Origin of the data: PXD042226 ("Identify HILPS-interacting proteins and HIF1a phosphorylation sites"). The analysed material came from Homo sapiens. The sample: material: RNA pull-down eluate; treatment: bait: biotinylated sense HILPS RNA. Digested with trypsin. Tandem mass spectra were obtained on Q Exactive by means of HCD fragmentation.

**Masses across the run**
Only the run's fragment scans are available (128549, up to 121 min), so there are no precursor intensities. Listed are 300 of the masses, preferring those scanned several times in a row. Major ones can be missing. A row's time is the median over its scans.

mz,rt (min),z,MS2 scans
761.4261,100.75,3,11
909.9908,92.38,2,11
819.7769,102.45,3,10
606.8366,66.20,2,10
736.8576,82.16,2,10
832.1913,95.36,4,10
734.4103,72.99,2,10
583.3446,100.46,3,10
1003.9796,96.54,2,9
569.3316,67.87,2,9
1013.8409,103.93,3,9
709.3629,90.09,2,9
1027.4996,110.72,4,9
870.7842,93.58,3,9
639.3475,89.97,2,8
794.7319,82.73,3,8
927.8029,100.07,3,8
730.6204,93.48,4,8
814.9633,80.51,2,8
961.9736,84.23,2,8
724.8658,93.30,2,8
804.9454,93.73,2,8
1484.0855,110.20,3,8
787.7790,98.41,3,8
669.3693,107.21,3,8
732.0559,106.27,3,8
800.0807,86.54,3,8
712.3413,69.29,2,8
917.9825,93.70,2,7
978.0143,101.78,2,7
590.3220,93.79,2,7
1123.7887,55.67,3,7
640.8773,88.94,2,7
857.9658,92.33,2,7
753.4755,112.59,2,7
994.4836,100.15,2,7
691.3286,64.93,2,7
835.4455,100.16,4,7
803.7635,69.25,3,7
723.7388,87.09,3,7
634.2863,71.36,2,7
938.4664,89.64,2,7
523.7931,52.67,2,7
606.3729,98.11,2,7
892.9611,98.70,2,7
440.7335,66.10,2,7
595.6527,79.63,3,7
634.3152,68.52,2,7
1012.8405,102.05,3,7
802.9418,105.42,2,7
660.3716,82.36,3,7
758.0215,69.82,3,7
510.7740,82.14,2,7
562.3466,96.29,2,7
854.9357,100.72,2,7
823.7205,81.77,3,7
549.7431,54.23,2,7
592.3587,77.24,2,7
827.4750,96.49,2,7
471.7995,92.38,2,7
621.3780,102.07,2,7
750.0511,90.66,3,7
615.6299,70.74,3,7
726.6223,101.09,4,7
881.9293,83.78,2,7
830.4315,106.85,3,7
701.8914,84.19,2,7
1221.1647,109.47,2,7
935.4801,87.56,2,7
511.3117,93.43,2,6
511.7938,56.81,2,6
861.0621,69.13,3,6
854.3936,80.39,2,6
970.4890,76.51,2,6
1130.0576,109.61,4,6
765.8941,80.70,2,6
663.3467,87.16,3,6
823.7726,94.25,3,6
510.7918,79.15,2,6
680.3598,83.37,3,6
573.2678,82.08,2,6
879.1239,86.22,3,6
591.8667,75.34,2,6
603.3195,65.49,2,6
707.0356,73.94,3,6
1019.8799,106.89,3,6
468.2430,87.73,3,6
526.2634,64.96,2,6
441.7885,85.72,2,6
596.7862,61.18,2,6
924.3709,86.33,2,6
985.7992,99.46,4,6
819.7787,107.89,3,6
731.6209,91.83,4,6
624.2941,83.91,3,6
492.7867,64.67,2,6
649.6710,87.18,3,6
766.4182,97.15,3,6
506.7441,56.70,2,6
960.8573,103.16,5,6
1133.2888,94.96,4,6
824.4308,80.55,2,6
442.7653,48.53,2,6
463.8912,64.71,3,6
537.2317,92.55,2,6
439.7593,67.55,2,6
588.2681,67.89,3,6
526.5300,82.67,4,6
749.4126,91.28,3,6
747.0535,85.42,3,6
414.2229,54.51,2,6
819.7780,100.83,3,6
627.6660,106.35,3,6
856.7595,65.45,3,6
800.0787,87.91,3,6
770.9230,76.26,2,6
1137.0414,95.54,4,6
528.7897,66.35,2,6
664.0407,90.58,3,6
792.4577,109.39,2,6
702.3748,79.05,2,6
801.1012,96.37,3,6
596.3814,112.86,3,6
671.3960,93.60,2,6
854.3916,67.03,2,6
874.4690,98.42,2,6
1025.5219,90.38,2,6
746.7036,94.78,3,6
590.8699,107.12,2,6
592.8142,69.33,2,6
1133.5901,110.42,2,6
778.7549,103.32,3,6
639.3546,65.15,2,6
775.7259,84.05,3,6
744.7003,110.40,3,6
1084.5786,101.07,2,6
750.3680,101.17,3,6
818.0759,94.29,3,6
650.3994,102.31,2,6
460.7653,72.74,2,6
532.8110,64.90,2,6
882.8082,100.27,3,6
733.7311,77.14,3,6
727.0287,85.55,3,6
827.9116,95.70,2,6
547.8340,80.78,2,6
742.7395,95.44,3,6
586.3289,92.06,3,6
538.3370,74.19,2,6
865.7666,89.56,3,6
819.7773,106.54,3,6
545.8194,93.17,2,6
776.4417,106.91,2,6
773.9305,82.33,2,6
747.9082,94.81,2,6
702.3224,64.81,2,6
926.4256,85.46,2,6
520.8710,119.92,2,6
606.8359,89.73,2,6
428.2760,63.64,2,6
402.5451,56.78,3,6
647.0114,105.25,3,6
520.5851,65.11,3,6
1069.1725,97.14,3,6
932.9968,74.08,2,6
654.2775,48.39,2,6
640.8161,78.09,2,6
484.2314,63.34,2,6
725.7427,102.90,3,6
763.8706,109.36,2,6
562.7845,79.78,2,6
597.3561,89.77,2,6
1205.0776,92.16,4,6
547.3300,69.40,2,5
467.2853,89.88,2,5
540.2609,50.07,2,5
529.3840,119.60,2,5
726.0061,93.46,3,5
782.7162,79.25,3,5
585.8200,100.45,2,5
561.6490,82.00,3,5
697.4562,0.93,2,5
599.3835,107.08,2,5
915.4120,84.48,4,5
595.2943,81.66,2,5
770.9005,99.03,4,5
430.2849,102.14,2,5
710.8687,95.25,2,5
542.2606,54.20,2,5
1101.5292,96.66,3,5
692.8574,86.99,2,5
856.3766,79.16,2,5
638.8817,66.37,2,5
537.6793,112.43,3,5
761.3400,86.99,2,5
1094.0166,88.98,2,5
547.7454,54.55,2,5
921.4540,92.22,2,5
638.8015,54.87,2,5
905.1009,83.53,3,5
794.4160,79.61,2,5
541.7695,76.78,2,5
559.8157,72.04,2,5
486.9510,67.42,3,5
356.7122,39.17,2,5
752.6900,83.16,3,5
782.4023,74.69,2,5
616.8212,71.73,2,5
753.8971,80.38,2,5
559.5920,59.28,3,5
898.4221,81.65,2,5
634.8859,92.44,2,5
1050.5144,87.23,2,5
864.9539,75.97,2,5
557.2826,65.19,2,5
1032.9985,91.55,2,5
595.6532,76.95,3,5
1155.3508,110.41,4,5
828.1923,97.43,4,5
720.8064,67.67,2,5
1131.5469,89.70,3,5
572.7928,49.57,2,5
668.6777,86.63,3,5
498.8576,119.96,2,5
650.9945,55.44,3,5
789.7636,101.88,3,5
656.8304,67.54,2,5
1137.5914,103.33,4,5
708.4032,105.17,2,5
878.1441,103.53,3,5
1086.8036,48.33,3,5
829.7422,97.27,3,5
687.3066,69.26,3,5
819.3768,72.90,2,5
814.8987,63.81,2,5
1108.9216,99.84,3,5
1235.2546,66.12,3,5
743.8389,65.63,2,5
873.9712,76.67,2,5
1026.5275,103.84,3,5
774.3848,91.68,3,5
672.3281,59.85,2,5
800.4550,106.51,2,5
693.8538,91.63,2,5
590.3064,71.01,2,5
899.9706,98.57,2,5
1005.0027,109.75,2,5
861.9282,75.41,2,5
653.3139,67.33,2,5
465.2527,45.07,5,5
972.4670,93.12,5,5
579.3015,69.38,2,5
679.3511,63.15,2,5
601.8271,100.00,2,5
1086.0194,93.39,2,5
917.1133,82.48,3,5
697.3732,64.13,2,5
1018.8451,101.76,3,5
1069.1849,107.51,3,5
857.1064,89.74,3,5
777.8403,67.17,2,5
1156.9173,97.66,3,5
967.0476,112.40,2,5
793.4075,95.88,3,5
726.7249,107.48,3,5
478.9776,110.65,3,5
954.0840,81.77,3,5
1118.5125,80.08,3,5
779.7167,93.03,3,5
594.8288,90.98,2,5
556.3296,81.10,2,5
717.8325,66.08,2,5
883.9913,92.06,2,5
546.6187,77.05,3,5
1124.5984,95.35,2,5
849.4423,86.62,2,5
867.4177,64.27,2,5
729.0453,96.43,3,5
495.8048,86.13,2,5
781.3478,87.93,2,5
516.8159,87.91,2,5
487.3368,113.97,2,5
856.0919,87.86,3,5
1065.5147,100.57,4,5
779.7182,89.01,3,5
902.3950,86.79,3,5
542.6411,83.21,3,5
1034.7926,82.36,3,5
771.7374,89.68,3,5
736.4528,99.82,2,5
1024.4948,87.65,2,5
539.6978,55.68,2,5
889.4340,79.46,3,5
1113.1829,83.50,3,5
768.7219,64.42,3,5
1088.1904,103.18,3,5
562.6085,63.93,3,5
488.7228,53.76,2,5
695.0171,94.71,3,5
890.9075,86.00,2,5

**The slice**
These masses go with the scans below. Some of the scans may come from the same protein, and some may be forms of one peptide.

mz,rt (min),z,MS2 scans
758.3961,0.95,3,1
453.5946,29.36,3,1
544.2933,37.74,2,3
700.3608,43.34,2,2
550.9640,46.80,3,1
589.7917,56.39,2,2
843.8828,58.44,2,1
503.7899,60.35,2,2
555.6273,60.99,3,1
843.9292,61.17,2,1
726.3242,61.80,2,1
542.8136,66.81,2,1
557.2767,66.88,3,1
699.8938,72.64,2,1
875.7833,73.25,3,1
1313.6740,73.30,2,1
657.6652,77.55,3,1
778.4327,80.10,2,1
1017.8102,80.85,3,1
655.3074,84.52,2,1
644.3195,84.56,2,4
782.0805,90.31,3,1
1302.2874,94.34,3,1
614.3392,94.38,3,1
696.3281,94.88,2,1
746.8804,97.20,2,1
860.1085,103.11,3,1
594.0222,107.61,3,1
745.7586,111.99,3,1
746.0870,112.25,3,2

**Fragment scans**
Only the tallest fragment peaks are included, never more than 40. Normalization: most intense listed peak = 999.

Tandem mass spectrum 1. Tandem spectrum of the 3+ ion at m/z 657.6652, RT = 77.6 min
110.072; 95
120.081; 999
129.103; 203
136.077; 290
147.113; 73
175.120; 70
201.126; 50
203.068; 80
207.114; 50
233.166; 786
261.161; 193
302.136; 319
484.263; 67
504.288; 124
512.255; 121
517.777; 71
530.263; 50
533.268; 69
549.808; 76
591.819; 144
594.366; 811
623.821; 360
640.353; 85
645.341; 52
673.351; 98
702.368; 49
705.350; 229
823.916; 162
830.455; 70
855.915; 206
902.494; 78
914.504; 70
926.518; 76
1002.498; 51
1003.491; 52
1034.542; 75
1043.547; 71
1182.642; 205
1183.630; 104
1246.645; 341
Annotated peaks:
y1+ +K 147.113
y5+ 645.341
y6+ +G 702.368
y7+ +K 830.455
y9+ +GF 1034.542
y9++ 517.777
y11+ +PD 1246.645
y11++ 623.821
y12++ +Y 705.350
y15++ +SDV 855.915
b2+ +FL 261.161
y1-H2O+ 129.103
y11-CH4SO++ 591.819
y12-CH4SO++ 673.351
y15-CH4SO++ 823.916
a2+ 233.166
int LS 201.126
int SD 203.068
int SDV 302.136
immonium H 110.072
immonium F 120.081
immonium Y 136.077
Top hit: FLSDVYPDGFKGHM(ox)LTK
Estimated confidence: confident

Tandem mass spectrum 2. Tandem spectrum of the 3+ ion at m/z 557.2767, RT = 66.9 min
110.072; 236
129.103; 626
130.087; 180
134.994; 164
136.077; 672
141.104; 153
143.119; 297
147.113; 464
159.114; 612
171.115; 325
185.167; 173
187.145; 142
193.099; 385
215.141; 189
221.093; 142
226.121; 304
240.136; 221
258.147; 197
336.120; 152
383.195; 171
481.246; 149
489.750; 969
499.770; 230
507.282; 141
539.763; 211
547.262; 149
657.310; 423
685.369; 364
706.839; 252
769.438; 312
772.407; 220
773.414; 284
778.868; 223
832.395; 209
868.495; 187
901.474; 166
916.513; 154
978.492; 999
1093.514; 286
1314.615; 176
Annotated peaks:
y1+ +K 147.113
y8+ 978.492
y8++ 489.750
y9+ +D 1093.514
y9++ 547.262
y11++ +GY 657.310
y12++ +V 706.839
y14++ +GS 778.868
b2+ +LG 171.115
b3+ +S 258.147
y1-H2O+ 129.103
y1-NH3+ 130.087
b3-H2O+ 240.136
a2+ 143.119
int GY-CO 193.099
int GY 221.093
int GYD 336.120
immonium Y 136.077
Top hit: LGSVGYDPNEKTFDK
Estimated confidence: confident

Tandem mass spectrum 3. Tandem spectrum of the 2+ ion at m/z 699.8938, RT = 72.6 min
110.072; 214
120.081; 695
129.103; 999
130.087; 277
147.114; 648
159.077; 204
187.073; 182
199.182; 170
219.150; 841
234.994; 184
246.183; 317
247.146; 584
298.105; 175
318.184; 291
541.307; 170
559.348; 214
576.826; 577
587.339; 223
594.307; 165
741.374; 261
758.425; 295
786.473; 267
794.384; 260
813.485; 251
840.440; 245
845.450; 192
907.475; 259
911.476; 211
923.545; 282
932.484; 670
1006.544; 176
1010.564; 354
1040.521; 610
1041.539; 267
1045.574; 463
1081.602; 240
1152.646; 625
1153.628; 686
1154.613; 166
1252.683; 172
Annotated peaks:
y1+ +K 147.114
y2+ +V 246.183
y5+ +AEL 559.348
y7+ +QV 786.473
y8+ +H 923.545
y9+ +S 1010.564
y10+ +A 1081.602
y10++ 541.307
y11+ +A 1152.646
y11++ 576.826
b2+ +FV 247.146
b3+ +A 318.184
b7+ 741.374
b8+ +V 840.440
b9+ +A 911.476
b10+ +E 1040.521
b12+ +LV 1252.683
y1-H2O+ 129.103
y1-NH3+ 130.087
a2+ 219.150
int AS 159.077
immonium H 110.072
immonium F 120.081
Top hit: FVAASHQVAELVK
Estimated confidence: confident

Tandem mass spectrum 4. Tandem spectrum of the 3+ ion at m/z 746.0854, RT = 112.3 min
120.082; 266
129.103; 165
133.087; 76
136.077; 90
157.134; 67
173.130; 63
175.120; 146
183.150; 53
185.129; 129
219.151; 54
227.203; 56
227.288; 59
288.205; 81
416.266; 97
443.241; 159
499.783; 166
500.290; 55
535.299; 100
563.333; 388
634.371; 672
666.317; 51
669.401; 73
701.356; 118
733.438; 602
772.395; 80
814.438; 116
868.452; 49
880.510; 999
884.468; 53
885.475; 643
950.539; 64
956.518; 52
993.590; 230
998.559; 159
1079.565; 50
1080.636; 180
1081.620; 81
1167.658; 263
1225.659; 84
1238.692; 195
Annotated peaks:
y1+ +R 175.120
y2+ +L 288.205
y3+ +Q 416.266
y4+ +F 563.333
y5+ +A 634.371
y6+ +V 733.438
y7+ +F 880.510
y8+ +L 993.590
y9+ +S 1080.636
y10+ +S 1167.658
y11+ +A 1238.692
b6+ 701.356
b7+ +L 814.438
b8+ +A 885.475
b8++ 443.241
b9+ +I 998.559
b9++ 499.783
b10++ +A 535.299
b8-NH3+ 868.452
b12-H2O+ 1225.659
int LA-CO 157.134
int LA 185.129
immonium F 120.082
Top hit: SEKNQ(deam)LLAIASSLFVAFQLR
Estimated confidence: possible
Also possible: SEKN(deam)QLLAIASSLFVAFQLR, possible
Localization is not certain.

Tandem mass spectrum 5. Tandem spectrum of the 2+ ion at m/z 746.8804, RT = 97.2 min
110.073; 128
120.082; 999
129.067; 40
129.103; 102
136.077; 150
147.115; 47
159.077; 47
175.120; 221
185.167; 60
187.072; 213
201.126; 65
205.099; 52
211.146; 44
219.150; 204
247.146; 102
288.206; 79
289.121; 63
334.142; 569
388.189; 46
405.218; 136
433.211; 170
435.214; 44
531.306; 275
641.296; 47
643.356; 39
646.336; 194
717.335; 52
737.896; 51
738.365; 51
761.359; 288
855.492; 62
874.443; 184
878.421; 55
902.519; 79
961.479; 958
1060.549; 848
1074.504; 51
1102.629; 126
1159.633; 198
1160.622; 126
Annotated peaks:
y1+ +R 175.120
y2+ +I 288.206
y4+ +GW 531.306
y5+ +D 646.336
y6+ +D 761.359
y7+ +L 874.443
y8+ +S 961.479
y9+ +V 1060.549
b2+ +GE 187.072
b3+ +F 334.142
b4+ +V 433.211
a2+ 159.077
a4+ 405.218
prec-NH3++ 738.365
int SL 201.126
int FV-CO 219.150
int FV 247.146
immonium F 120.082
Top hit: GEFVVSLDDGWIR
Estimated confidence: confident

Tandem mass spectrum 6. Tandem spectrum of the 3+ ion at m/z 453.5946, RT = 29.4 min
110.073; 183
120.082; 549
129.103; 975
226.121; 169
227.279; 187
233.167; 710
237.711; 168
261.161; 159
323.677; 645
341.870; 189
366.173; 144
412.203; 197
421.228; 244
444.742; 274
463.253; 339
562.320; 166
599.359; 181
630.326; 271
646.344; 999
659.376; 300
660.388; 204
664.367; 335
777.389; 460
Annotated peaks:
y5+ 463.253
y6+ +V 562.320
y7+ +P 659.376
b2++ +KK 129.103
b6+ 599.359
Top hit: KKPSSATPVATSGK
Estimated confidence: probable

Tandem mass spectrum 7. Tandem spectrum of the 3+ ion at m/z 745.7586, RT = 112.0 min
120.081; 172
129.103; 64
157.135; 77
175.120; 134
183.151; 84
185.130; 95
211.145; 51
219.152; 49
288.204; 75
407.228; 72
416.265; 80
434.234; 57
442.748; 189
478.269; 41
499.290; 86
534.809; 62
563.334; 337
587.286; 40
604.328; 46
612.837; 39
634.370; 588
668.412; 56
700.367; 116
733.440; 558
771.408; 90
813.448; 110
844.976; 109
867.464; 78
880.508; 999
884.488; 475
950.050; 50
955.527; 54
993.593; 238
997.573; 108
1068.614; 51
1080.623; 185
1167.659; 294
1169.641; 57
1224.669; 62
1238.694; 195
Annotated peaks:
y1+ +R 175.120
y2+ +L 288.204
y3+ +Q 416.265
y4+ +F 563.334
y5+ +A 634.370
y6+ +V 733.440
y7+ +F 880.508
y8+ +L 993.593
y9+ +S 1080.623
y10+ +S 1167.659
y11+ +A 1238.694
b5+ 587.286
b6+ +L 700.367
b7+ +L 813.448
b7++ 407.228
b8+ +A 884.488
b8++ 442.748
b9+ +I 997.573
b9++ 499.290
b10+ +A 1068.614
b10++ 534.809
b8-NH3+ 867.464
b8-NH3++ 434.234
b12-H2O+ 1224.669
b12-H2O++ 612.837
int LA-CO 157.135
int LA 185.130
immonium F 120.081
Top hit: SEKNQLLAIASSLFVAFQLR
Estimated confidence: confident

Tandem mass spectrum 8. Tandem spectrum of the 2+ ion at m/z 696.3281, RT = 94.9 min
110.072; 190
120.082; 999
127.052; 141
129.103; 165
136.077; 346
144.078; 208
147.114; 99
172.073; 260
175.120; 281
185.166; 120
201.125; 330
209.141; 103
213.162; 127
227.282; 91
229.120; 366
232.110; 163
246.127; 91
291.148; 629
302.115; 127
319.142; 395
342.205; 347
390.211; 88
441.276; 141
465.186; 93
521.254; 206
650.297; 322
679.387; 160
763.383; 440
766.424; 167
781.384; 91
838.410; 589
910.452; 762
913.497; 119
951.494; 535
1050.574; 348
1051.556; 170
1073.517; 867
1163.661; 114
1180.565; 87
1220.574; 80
Annotated peaks:
y1+ +R 175.120
y3+ +NT 390.211
y4+ +M 521.254
y5+ +E 650.297
y6+ +L 763.383
y7+ +F 910.452
y8+ +Y 1073.517
b1+ +(cam)-N 172.073
b2+ +F 319.142
b2-NH3+ 302.115
a1+ 144.078
a2+ 291.148
immonium F 120.082
immonium Y 136.077
Top hit: (cam)-NFYFLEMNTR
Estimated confidence: likely

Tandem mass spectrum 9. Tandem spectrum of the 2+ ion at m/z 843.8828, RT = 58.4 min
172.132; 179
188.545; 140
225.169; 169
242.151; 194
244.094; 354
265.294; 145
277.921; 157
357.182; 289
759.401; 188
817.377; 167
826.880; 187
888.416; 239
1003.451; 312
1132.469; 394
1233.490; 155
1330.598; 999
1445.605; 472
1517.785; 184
Annotated peaks:
y7+ 817.377
y8+ +A 888.416
y9+ +D 1003.451
y10+ +E 1132.469
y12+ +PT 1330.598
y13+ +D 1445.605
b2+ +IQ 242.151
b3+ +D 357.182
int QD 244.094
Top hit: IQDPTEDAEAEDTPR
Estimated confidence: probable

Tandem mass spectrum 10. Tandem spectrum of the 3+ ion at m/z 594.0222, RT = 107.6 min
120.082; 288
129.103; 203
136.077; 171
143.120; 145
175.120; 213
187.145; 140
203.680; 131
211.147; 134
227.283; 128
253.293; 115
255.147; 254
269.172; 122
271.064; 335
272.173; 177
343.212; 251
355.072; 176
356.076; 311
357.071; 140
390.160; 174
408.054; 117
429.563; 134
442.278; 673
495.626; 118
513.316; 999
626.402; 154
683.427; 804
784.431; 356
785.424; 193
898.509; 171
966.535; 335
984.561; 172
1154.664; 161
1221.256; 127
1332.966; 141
Annotated peaks:
y1+ +R 175.120
y2+ +P 272.173
y3+ +A 343.212
y4+ +V 442.278
y5+ +A 513.316
y6+ +L 626.402
y7+ +G 683.427
b2+ +LP 211.147
b7+ 784.431
b9+ +LS 984.561
b11+ +LG 1154.664
y2-NH3+ 255.147
b9-H2O+ 966.535
immonium Y 136.077
Top hit: LPIPEYALSLGLAVAPR
Estimated confidence: confident

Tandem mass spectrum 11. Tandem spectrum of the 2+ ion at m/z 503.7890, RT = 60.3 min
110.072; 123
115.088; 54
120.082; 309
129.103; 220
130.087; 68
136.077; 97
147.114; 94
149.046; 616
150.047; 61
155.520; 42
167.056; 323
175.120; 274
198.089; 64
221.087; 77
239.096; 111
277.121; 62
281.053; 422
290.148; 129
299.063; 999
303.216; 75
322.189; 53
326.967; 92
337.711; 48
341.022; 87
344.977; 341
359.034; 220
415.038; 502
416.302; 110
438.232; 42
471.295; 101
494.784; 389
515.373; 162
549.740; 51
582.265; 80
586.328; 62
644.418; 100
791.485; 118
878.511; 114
Annotated peaks:
y1+ +R 175.120
y2+ +K 303.216
y3+ +L 416.302
y4+ +V 515.373
y5+ +E 644.418
y6+ +F 791.485
y7+ +S 878.511
b2-H2O+ 198.089
prec-H2O++ 494.784
immonium F 120.082
Top hit: QSFEVLKR
Estimated confidence: confident

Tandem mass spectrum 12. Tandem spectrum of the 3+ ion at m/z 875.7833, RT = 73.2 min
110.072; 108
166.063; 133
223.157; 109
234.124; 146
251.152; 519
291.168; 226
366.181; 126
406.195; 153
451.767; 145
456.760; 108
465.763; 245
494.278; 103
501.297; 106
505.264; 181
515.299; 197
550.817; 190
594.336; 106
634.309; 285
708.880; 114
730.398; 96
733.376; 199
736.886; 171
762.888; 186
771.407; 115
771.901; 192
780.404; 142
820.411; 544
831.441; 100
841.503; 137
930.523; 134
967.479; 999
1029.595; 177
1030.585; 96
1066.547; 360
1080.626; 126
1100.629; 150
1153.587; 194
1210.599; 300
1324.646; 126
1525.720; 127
Annotated peaks:
y3+ +GSK 291.168
y4+ +D 406.195
y5+ +V 505.264
y6+ +E 634.309
y7+ +V 733.376
y8+ +S 820.411
y9+ +F 967.479
y10+ +V 1066.547
y11+ +S 1153.587
y12+ +G 1210.599
y13+ +N 1324.646
y15+ +SN 1525.720
b2+ +LH 251.152
b3+ +D 366.181
b4+ +K 494.278
b6+ +VH 730.398
b8+ +TV 930.523
b8++ 465.763
b9+ +V 1029.595
b9++ 515.299
b10+ +A 1100.629
b10++ 550.817
b11++ +S 594.336
b14++ +NNG 736.886
b15++ +S 780.404
b8-H2O++ 456.760
b15-H2O++ 771.407
a2+ 223.157
immonium H 110.072
Top hit: LHDKVHTVVASNNGSVFSVEVDGSK
Estimated confidence: confident

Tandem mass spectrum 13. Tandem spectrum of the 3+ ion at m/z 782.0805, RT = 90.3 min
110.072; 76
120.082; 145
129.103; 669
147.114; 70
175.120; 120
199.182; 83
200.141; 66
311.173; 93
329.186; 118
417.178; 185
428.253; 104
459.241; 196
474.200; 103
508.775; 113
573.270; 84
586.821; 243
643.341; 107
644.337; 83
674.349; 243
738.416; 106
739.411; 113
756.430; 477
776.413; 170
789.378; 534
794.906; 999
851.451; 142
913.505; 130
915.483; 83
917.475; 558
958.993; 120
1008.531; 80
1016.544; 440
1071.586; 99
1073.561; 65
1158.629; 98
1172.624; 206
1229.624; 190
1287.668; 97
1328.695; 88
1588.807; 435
Annotated peaks:
y1+ +R 175.120
y6+ 674.349
y7+ +D 789.378
y8+ +K 917.475
y8++ 459.241
y9+ +V 1016.544
y9++ 508.775
y11+ +GV 1172.624
y11++ 586.821
y12+ +D 1287.668
y12++ 644.337
y15+ +PGF 1588.807
y15++ 794.906
y16++ +I 851.451
y18++ +NT 958.993
y19++ +V 1008.531
b2+ +KA 200.141
b3+ +E 329.186
b4+ +V 428.253
b6+ +NT 643.341
b7+ +I 756.430
b12+ 1229.624
b13+ +V 1328.695
b3-H2O+ 311.173
b7-H2O+ 738.416
b7-NH3+ 739.411
prec-NH3+++ 776.413
int PGFD 417.178
int PGFDG 474.200
int PGFDGV 573.270
immonium F 120.082
Top hit: KAEVNTIPGFDGVVKDAEEAVR
Estimated confidence: confident

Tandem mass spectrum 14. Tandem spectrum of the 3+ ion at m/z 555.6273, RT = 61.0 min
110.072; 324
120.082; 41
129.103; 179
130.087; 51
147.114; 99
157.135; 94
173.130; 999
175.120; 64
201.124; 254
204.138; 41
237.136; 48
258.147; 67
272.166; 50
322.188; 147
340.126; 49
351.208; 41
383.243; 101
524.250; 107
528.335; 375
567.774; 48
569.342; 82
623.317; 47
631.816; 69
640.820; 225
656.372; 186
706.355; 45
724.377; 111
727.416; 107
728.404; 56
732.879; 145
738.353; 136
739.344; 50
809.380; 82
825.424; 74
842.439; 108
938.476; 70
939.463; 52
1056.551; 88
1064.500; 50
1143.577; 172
Annotated peaks:
y1+ +K 147.114
y3+ +HV 383.243
y5+ +SV 569.342
y6+ +S 656.372
y7+ +A 727.416
y8+ +D 842.439
y10+ +DV 1056.551
y11+ +S 1143.577
y12++ +H 640.820
y14++ +AI 732.879
b2+ +TV 201.124
b3+ +A 272.166
b7+ 724.377
b9+ +VD 938.476
y1-H2O+ 129.103
y1-NH3+ 130.087
y8-NH3+ 825.424
y12-H2O++ 631.816
b7-H2O+ 706.355
a2+ 173.130
int VH 237.136
int AIH 322.188
int HSD 340.126
immonium H 110.072
Top hit: TVAIHSDVDASSVHVK
Estimated confidence: confident

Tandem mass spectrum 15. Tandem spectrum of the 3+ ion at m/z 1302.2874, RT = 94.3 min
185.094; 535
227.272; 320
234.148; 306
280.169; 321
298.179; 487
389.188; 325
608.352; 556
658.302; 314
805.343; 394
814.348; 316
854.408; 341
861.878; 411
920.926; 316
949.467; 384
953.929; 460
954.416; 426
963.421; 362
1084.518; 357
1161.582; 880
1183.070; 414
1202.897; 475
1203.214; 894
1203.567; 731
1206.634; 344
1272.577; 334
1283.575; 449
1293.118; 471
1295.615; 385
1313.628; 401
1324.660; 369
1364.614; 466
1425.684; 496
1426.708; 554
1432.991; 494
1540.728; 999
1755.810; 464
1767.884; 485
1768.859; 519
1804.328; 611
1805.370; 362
Annotated peaks:
y2+ +SK 234.148
y5+ +FQV 608.352
y10+ 1161.582
y11+ +Y 1324.660
y12+ +T 1425.684
y13+ +D 1540.728
y15+ +NL 1767.884
y30++ 1755.810
y31++ +P 1804.328
b2+ +SP 185.094
b3+ +L 298.179
b17++ 963.421
b21++ 1183.070
y22-NH3++ 1283.575
b3-H2O+ 280.169
b17-H2O++ 954.416
Top hit: SPLPPEEEAKDEEEDQ(deam)TLVNLDTYTSDLHFQVSK
Estimated confidence: possible
Also possible: SPLPPEEEAKDEEEDQTLVNLDTYTSDLHFQVSK at M+1, unlikely; SPLPPEEEAKDEEEDQTLVN(deam)LDTYTSDLHFQVSK, unlikely

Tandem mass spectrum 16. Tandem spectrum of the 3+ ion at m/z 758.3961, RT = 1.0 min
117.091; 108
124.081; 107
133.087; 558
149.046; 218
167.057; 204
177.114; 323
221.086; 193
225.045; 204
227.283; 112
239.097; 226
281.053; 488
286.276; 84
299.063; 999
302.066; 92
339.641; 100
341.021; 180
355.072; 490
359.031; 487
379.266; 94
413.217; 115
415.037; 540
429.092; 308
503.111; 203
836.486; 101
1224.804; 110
Annotated peaks: none
Top hit: no peptide assigned

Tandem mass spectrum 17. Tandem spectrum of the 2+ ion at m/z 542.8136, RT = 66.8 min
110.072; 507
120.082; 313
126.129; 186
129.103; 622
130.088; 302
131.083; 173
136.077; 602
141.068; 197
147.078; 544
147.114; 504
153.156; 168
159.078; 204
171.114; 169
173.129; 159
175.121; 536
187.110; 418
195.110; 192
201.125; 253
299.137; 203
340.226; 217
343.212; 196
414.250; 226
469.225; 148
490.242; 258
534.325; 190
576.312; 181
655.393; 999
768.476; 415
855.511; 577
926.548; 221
Annotated peaks:
y1+ +R 175.121
y3+ +PA 343.212
y4+ +A 414.250
y6+ +LQ 655.393
y7+ +L 768.476
y8+ +S 855.511
y9+ +A 926.548
b2+ +AS 159.078
b2-H2O+ 141.068
b4-H2O+ 299.137
a2+ 131.083
Top hit: ASASLLQAPAR
Estimated confidence: confident

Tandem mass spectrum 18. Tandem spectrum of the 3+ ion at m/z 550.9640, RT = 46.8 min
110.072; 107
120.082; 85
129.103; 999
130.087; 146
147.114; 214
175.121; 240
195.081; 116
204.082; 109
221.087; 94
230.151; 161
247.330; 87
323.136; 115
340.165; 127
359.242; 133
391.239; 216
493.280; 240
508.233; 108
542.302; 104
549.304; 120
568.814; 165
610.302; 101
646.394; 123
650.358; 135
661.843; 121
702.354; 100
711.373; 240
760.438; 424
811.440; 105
Annotated peaks:
y1+ +K 147.114
y3+ +PF 391.239
y5+ +SA 549.304
y6+ +T 650.358
y12++ 661.843
y13++ +V 711.373
b2+ +TK 230.151
y1-H2O+ 129.103
y1-NH3+ 130.087
y13-H2O++ 702.354
immonium F 120.082
Top hit: TKVEATKNETSAPFK
Estimated confidence: probable

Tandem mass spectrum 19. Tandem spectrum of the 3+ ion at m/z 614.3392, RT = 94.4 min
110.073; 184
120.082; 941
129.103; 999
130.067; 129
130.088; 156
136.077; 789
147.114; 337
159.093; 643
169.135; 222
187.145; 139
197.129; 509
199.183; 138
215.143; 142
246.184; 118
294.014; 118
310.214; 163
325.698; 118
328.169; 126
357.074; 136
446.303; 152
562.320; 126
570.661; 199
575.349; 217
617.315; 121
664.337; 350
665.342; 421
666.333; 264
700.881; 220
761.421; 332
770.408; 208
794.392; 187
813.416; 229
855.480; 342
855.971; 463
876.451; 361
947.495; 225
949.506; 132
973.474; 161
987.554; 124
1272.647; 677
Annotated peaks:
y1+ +K 147.114
y2+ +V 246.184
y4+ +LS 446.303
y5+ +E 575.349
y6+ +W 761.421
y7+ +N(deam) 876.451
y8+ +A 947.495
y11+ +PDI 1272.647
y12++ +K 700.881
y15++ +PVI 855.480
y15+++ 570.661
b3+ +MPV 328.169
y1-H2O+ 129.103
y1-NH3+ 130.088
y4-NH3++ 215.143
int PVI 310.214
immonium W 159.093
Top hit: MPVIKPDIAN(deam)WELSVK
Estimated confidence: confident

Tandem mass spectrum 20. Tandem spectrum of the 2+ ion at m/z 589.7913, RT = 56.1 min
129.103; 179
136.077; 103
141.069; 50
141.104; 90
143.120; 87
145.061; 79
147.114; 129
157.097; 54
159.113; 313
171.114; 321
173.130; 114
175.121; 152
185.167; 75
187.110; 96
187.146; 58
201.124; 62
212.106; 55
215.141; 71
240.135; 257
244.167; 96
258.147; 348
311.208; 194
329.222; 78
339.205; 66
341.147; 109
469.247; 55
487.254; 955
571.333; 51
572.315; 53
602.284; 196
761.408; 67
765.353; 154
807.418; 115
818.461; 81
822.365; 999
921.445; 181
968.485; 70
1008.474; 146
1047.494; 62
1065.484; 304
Relative to scan 2, this peptide measures about 491.24 Da lighter. Shared peaks include scan 2's b2+, b3+ and y1+. Moved by the same mass: scan 2's y8+ to 487.254 (y4+ here), y9+ to 602.284 (y5+ here).
Annotated peaks:
y1+ +K 147.114
y4+ +PNE 487.254
y5+ +D 602.284
y6+ +Y 765.353
y7+ +G 822.365
y8+ +V 921.445
y9+ +S 1008.474
y10+ +G 1065.484
b2+ +LG 171.114
b3+ +S 258.147
y1-H2O+ 129.103
y4-H2O+ 469.247
y10-H2O+ 1047.494
b3-H2O+ 240.135
b4-H2O+ 339.205
a2+ 143.120
int GS 145.061
int VG 157.097
int SV-CO 159.113
int SV 187.110
int PN 212.106
int PNE 341.147
immonium Y 136.077
Top hit: LGSVGYDPNEK
Estimated confidence: confident

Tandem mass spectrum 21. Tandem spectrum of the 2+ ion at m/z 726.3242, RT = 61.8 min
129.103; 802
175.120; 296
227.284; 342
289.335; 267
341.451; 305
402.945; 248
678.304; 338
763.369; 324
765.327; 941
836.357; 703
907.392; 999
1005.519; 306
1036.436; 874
Annotated peaks:
y1+ +R 175.120
y7+ 765.327
y8+ +A 836.357
y9+ +A 907.392
y10+ +E 1036.436
Top hit: LSSQEAASSFGD(-h2o)DR
Estimated confidence: unlikely
Also possible: LSSQEAASSFGDD(-h2o)R, unlikely; LSSQEAAS(-h2o)SFGDDR, unlikely; LSSQEAASS(-h2o)FGDDR, unlikely
Localization is not certain.

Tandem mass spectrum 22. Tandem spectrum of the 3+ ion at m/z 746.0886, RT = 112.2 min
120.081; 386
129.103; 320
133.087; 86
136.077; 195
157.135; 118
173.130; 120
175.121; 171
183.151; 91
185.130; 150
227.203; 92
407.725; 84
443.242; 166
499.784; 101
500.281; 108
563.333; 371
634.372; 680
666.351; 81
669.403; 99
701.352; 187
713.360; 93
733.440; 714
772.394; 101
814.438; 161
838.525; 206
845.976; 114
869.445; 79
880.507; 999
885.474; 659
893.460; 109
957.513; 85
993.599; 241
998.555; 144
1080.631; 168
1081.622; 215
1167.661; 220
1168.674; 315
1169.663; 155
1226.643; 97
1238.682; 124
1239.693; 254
Annotated peaks:
y1+ +R 175.121
y4+ +FQL 563.333
y5+ +A 634.372
y6+ +V 733.440
y7+ +F 880.507
y8+ +L 993.599
y9+ +S 1080.631
y10+ +S 1167.661
y11+ +A 1238.682
b6+ 701.352
b7+ +L 814.438
b7++ 407.725
b8+ +A 885.474
b8++ 443.242
b9+ +I 998.555
b9++ 499.784
b12-NH3+ 1226.643
int LA-CO 157.135
int LA 185.130
immonium F 120.081
b9++ isotope 500.281
y10+ isotope 1168.674
Top hit: SEKNQ(deam)LLAIASSLFVAFQLR
Estimated confidence: possible
Also possible: SEKN(deam)QLLAIASSLFVAFQLR, possible
Localization is not certain.

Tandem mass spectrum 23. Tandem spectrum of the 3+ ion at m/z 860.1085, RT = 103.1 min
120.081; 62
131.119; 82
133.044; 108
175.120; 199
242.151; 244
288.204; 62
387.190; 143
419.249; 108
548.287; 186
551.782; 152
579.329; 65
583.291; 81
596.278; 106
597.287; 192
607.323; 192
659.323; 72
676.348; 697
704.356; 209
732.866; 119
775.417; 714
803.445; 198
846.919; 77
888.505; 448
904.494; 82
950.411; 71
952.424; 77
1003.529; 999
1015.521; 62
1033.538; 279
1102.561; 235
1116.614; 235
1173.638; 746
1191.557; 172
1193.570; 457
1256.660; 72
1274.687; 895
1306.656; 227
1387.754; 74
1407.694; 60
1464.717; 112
Annotated peaks:
y1+ +R 175.120
y2+ +I 288.204
b2+ +LQ 242.151
b5+ +VEH 607.323
b7+ +PV 803.445
b8+ +T 904.494
b9+ +E 1033.538
b10+ +C(cam) 1193.570
b10++ 597.287
b11+ +I 1306.656
b12+ +T 1407.694
b12++ 704.356
b13+ +G 1464.717
b13++ 732.866
b9-H2O+ 1015.521
a5+ 579.329
immonium C(cam) 133.044
Top hit: LQVEHPVTEC(cam)ITGLD(-h2o)LVQEM(ox)IR
Estimated confidence: possible
Also possible: LQVEHPVTEC(cam)ITGLDLVQE(-h2o)M(ox)IR, unlikely
Localization is not certain.

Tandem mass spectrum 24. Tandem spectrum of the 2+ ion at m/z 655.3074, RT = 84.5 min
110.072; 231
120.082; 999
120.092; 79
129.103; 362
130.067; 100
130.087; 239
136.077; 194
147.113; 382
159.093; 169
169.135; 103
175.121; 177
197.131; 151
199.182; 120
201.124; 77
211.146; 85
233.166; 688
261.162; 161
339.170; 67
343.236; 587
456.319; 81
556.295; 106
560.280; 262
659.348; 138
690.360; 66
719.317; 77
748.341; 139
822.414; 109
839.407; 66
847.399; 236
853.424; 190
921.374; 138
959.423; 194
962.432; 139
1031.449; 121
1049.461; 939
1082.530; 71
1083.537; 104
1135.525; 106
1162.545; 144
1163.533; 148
Annotated peaks:
y1+ +K 147.113
y6+ 748.341
y7+ +V 847.399
y8+ +D 962.432
y9+ +S 1049.461
y10+ +L 1162.545
b2+ +FL 261.162
b7+ 822.414
b8+ +D(na) 959.423
b10+ +GF 1163.533
y1-H2O+ 129.103
y1-NH3+ 130.087
y9-H2O+ 1031.449
a2+ 233.166
a10+ 1135.525
int LS 201.124
immonium F 120.082
immonium Y 136.077
Top hit: FLSDVYPDGFK with a sodium ion in place of a proton (+21.982 Da) (unlocalised)
Estimated confidence: probable

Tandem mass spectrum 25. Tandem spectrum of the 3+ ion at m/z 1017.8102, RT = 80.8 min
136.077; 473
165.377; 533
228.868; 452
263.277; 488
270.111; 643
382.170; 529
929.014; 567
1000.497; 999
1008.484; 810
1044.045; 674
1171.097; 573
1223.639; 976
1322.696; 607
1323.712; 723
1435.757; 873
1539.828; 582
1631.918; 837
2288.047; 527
Annotated peaks:
y10+ 1223.639
y11+ +V 1322.696
y12+ +I 1435.757
y14+ +PV 1631.918
y17++ +GPA 929.014
y19++ +DD 1044.045
b3-H2O+ 270.111
immonium Y 136.077
Top hit: ASESEESDEDDGPAPVIVENESYVNLKK at M+1
Estimated confidence: possible

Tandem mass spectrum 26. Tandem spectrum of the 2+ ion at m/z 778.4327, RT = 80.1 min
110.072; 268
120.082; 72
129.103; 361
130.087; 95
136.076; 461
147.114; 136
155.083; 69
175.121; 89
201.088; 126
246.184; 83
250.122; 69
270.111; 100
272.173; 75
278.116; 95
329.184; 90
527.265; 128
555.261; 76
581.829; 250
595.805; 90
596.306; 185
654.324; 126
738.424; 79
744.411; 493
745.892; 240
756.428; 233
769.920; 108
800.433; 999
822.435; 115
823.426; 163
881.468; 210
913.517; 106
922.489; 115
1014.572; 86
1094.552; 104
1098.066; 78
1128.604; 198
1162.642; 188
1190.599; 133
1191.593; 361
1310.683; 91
Compared with scan 13, the neutral mass is about 788.37 Da lighter. Shared peaks include scan 13's b3+ and b7+. Shifted by that mass: that scan's y15+ to 800.433 (y8+ here).
Annotated peaks:
y1+ +K 147.114
y2+ +V 246.184
y8+ 800.433
y9+ +I 913.517
y10+ +T 1014.572
y11+ +N 1128.604
b3+ +KAE 329.184
b7+ 756.428
b13+ 1310.683
y1-H2O+ 129.103
y1-NH3+ 130.087
b7-H2O+ 738.424
prec-NH3++ 769.920
int PGFD(-h2o)GV 555.261
immonium F 120.082
Top hit: KAEVNTIPGFD(-h2o)GVVK
Estimated confidence: likely

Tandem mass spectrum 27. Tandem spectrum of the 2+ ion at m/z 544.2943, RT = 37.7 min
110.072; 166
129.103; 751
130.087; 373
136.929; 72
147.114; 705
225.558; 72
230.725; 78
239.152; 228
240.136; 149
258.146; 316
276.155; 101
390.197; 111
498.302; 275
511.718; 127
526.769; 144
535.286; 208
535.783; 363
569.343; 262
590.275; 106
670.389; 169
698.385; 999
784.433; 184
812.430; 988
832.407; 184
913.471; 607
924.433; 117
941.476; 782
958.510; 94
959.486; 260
Annotated peaks:
y1+ +K 147.114
y2+ +E 276.155
y3+ +N 390.197
y5+ +AE 590.275
y7+ +IE 832.407
b4+ 498.302
b5+ +A 569.343
b6+ +E 698.385
b7+ +N 812.430
b8+ +E 941.476
y1-H2O+ 129.103
y1-NH3+ 130.087
y2-H2O+ 258.146
b2-NH3+ 239.152
b8-NH3+ 924.433
a6+ 670.389
a7+ 784.433
a8+ 913.471
prec-H2O++ 535.286
prec-NH3++ 535.783
Top hit: VRIEAENEK
Estimated confidence: confident

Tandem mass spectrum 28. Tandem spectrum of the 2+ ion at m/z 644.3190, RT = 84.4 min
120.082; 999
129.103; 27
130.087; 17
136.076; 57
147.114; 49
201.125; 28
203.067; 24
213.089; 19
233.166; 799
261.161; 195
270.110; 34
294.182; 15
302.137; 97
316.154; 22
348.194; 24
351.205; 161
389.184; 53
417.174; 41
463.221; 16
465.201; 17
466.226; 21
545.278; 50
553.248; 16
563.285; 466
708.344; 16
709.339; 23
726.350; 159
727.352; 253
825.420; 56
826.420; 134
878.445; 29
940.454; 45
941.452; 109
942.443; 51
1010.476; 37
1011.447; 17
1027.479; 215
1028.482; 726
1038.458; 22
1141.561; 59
Relative to scan 24, the neutral mass is about 21.98 Da lighter. Shared peaks include that scan's b2+ and y1+. Shifted by that mass: scan 24's y6+ to 726.350, y7+ to 825.420, y8+ to 940.454, y9+ to 1027.479.
Annotated peaks:
y1+ +K 147.114
y2+ +F 294.182
y3+ +G 351.205
y5+ +PD 563.285
y6+ +Y 726.350
y7+ +V 825.420
y8+ +D 940.454
y9+ +S 1027.479
b2+ +FL 261.161
b3+ +S 348.194
b4+ +D 463.221
y1-H2O+ 129.103
y1-NH3+ 130.087
y5-H2O+ 545.278
y6-H2O+ 708.344
a2+ 233.166
int LS 201.125
int SD 203.067
int PD 213.089
int PDG 270.110
int SDV 302.137
int LSD 316.154
int SDVY 465.201
immonium F 120.082
immonium Y 136.076
Top hit: FLSDVYPDGFK
Estimated confidence: confident

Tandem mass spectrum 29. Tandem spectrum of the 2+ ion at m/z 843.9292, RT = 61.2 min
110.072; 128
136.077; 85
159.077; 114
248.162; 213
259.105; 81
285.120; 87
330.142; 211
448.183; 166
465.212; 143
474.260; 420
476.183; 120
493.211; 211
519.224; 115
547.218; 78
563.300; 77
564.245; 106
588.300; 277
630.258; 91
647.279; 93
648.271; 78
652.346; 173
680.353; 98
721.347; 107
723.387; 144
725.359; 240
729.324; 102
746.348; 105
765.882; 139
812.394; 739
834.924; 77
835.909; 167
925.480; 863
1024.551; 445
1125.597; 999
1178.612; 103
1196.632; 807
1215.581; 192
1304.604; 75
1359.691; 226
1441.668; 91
Annotated peaks: none
Top hit: none found

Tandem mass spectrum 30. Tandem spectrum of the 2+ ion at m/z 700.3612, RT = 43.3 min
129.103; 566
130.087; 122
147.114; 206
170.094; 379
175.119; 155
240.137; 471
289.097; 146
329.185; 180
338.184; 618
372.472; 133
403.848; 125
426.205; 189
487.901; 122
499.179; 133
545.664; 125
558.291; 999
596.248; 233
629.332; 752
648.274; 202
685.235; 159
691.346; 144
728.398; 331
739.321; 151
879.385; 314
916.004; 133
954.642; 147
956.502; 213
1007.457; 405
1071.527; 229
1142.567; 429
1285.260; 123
Annotated peaks:
y1+ +K 147.114
y5+ 558.291
y6+ +A 629.332
y7+ +V 728.398
y9+ +EV 956.502
y10+ +D 1071.527
y11+ +A 1142.567
b3+ +EKA 329.185
y1-H2O+ 129.103
y1-NH3+ 130.087
b2-H2O+ 240.137
b4-H2O+ 426.205
prec-H2O++ 691.346
Top hit: EKADEVVAPGQEK
Estimated confidence: confident

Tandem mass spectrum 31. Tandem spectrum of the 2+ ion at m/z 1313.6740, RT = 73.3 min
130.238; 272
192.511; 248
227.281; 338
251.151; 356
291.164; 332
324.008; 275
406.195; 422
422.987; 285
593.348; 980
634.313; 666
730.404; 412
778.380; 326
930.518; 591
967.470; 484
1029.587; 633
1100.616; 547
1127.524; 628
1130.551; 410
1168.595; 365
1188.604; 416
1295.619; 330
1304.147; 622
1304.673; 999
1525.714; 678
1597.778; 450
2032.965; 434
Annotated peaks:
y3+ +GSK 291.164
y4+ +D 406.195
y6+ +EV 634.313
y9+ +FSV 967.470
y15+ 1525.714
y20+ 2032.965
b2+ +LH 251.151
b5+ +DKV 593.348
b6+ +H 730.404
b8+ +TV 930.518
b9+ +V 1029.587
b10+ +A 1100.616
prec-H2O++ 1304.147
prec-NH3++ 1304.673
Top hit: LHDKVHTVVASNNGSVFSVEVDGSK at M+1
Estimated confidence: probable
Also possible: LHDKVHTVVASNN(deam)GSVFSVEVDGSK, unlikely
Either deamidation, or the instrument picked a heavier isotope.

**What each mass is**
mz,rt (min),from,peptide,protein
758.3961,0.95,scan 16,unknown,-
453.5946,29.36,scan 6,KKPSSATPVATSGK,REXO1
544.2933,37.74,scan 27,VRIEAENEK,FMR1
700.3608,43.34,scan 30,EKADEVVAPGQEK,DHX37
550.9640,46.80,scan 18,TKVEATKNETSAPFK,EPRS1
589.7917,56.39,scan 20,LGSVGYDPNEK,PCCA
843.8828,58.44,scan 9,IQDPTEDAEAEDTPR,NSD2
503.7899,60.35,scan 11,QSFEVLKR,RRP1B
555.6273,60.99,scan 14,TVAIHSDVDASSVHVK,PCCA
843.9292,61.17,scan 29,unknown,-
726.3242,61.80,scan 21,LSSQEAASSFGD(-h2o)DR (only a guess),"PCCA, if the peptide is right"
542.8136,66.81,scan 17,ASASLLQAPAR,REXO1
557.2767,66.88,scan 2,LGSVGYDPNEKTFDK,PCCA
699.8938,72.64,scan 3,FVAASHQVAELVK,DHX57
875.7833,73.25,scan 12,LHDKVHTVVASNNGSVFSVEVDGSK,PCCA
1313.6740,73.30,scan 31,LHDKVHTVVASNNGSVFSVEVDGSK at M+1,PCCA
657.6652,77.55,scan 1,FLSDVYPDGFKGHM(ox)LTK,PCCA
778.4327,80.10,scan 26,KAEVNTIPGFD(-h2o)GVVK (uncertain),"PCCA, if the peptide is right"
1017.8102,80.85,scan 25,ASESEESDEDDGPAPVIVENESYVNLKK at M+1 (uncertain),"DHX57, if the peptide is right"
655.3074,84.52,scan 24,"FLSDVYPDGFK, carrying a sodium ion in place of a proton (+21.982 Da) at an undetermined site",PCCA
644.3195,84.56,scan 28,FLSDVYPDGFK,PCCA
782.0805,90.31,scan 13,KAEVNTIPGFDGVVKDAEEAVR,PCCA
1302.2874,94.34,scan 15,SPLPPEEEAKDEEEDQ(deam)TLVNLDTYTSDLHFQVSK (uncertain),"HNRNPUL2, if the peptide is right"
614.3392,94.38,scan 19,MPVIKPDIAN(deam)WELSVK,PCCA
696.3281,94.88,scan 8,(cam)-NFYFLEMNTR (uncertain),"PCCA, if the peptide is right"
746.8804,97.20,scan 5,GEFVVSLDDGWIR,DHX57
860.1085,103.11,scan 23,LQVEHPVTEC(cam)ITGLD(-h2o)LVQEM(ox)IR (site uncertain),PCCA
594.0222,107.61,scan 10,LPIPEYALSLGLAVAPR,DDX10
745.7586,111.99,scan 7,SEKNQLLAIASSLFVAFQLR,PCCA
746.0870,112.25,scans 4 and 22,SEKNQ(deam)LLAIASSLFVAFQLR (site uncertain),PCCA

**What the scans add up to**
- Scans 1, 2, 4, 7, 12, 13, 14, 19, 20, 22, 23, 24, 28 and 31: 10 peptides of Propionyl-CoA carboxylase alpha chain, mitochondrial (PCCA, P05165). These scans cover residues 51-65, 89-104, 186-207, 354-375, 503-539 and 549-589 of its 728 residues. Scans 8, 21 and 26 may belong here too.
- Scans 3 and 5: 2 peptides of Putative ATP-dependent RNA helicase DHX57 (DHX57, Q6P158). These scans cover residues 1320-1345 of its 1386 residues. Scan 25 may belong here too.
- Scans 6 and 17: 2 peptides of RNA exonuclease 1 homolog (REXO1, Q8N1G1). These scans cover residues 435-448 and 704-714 of its 1221 residues.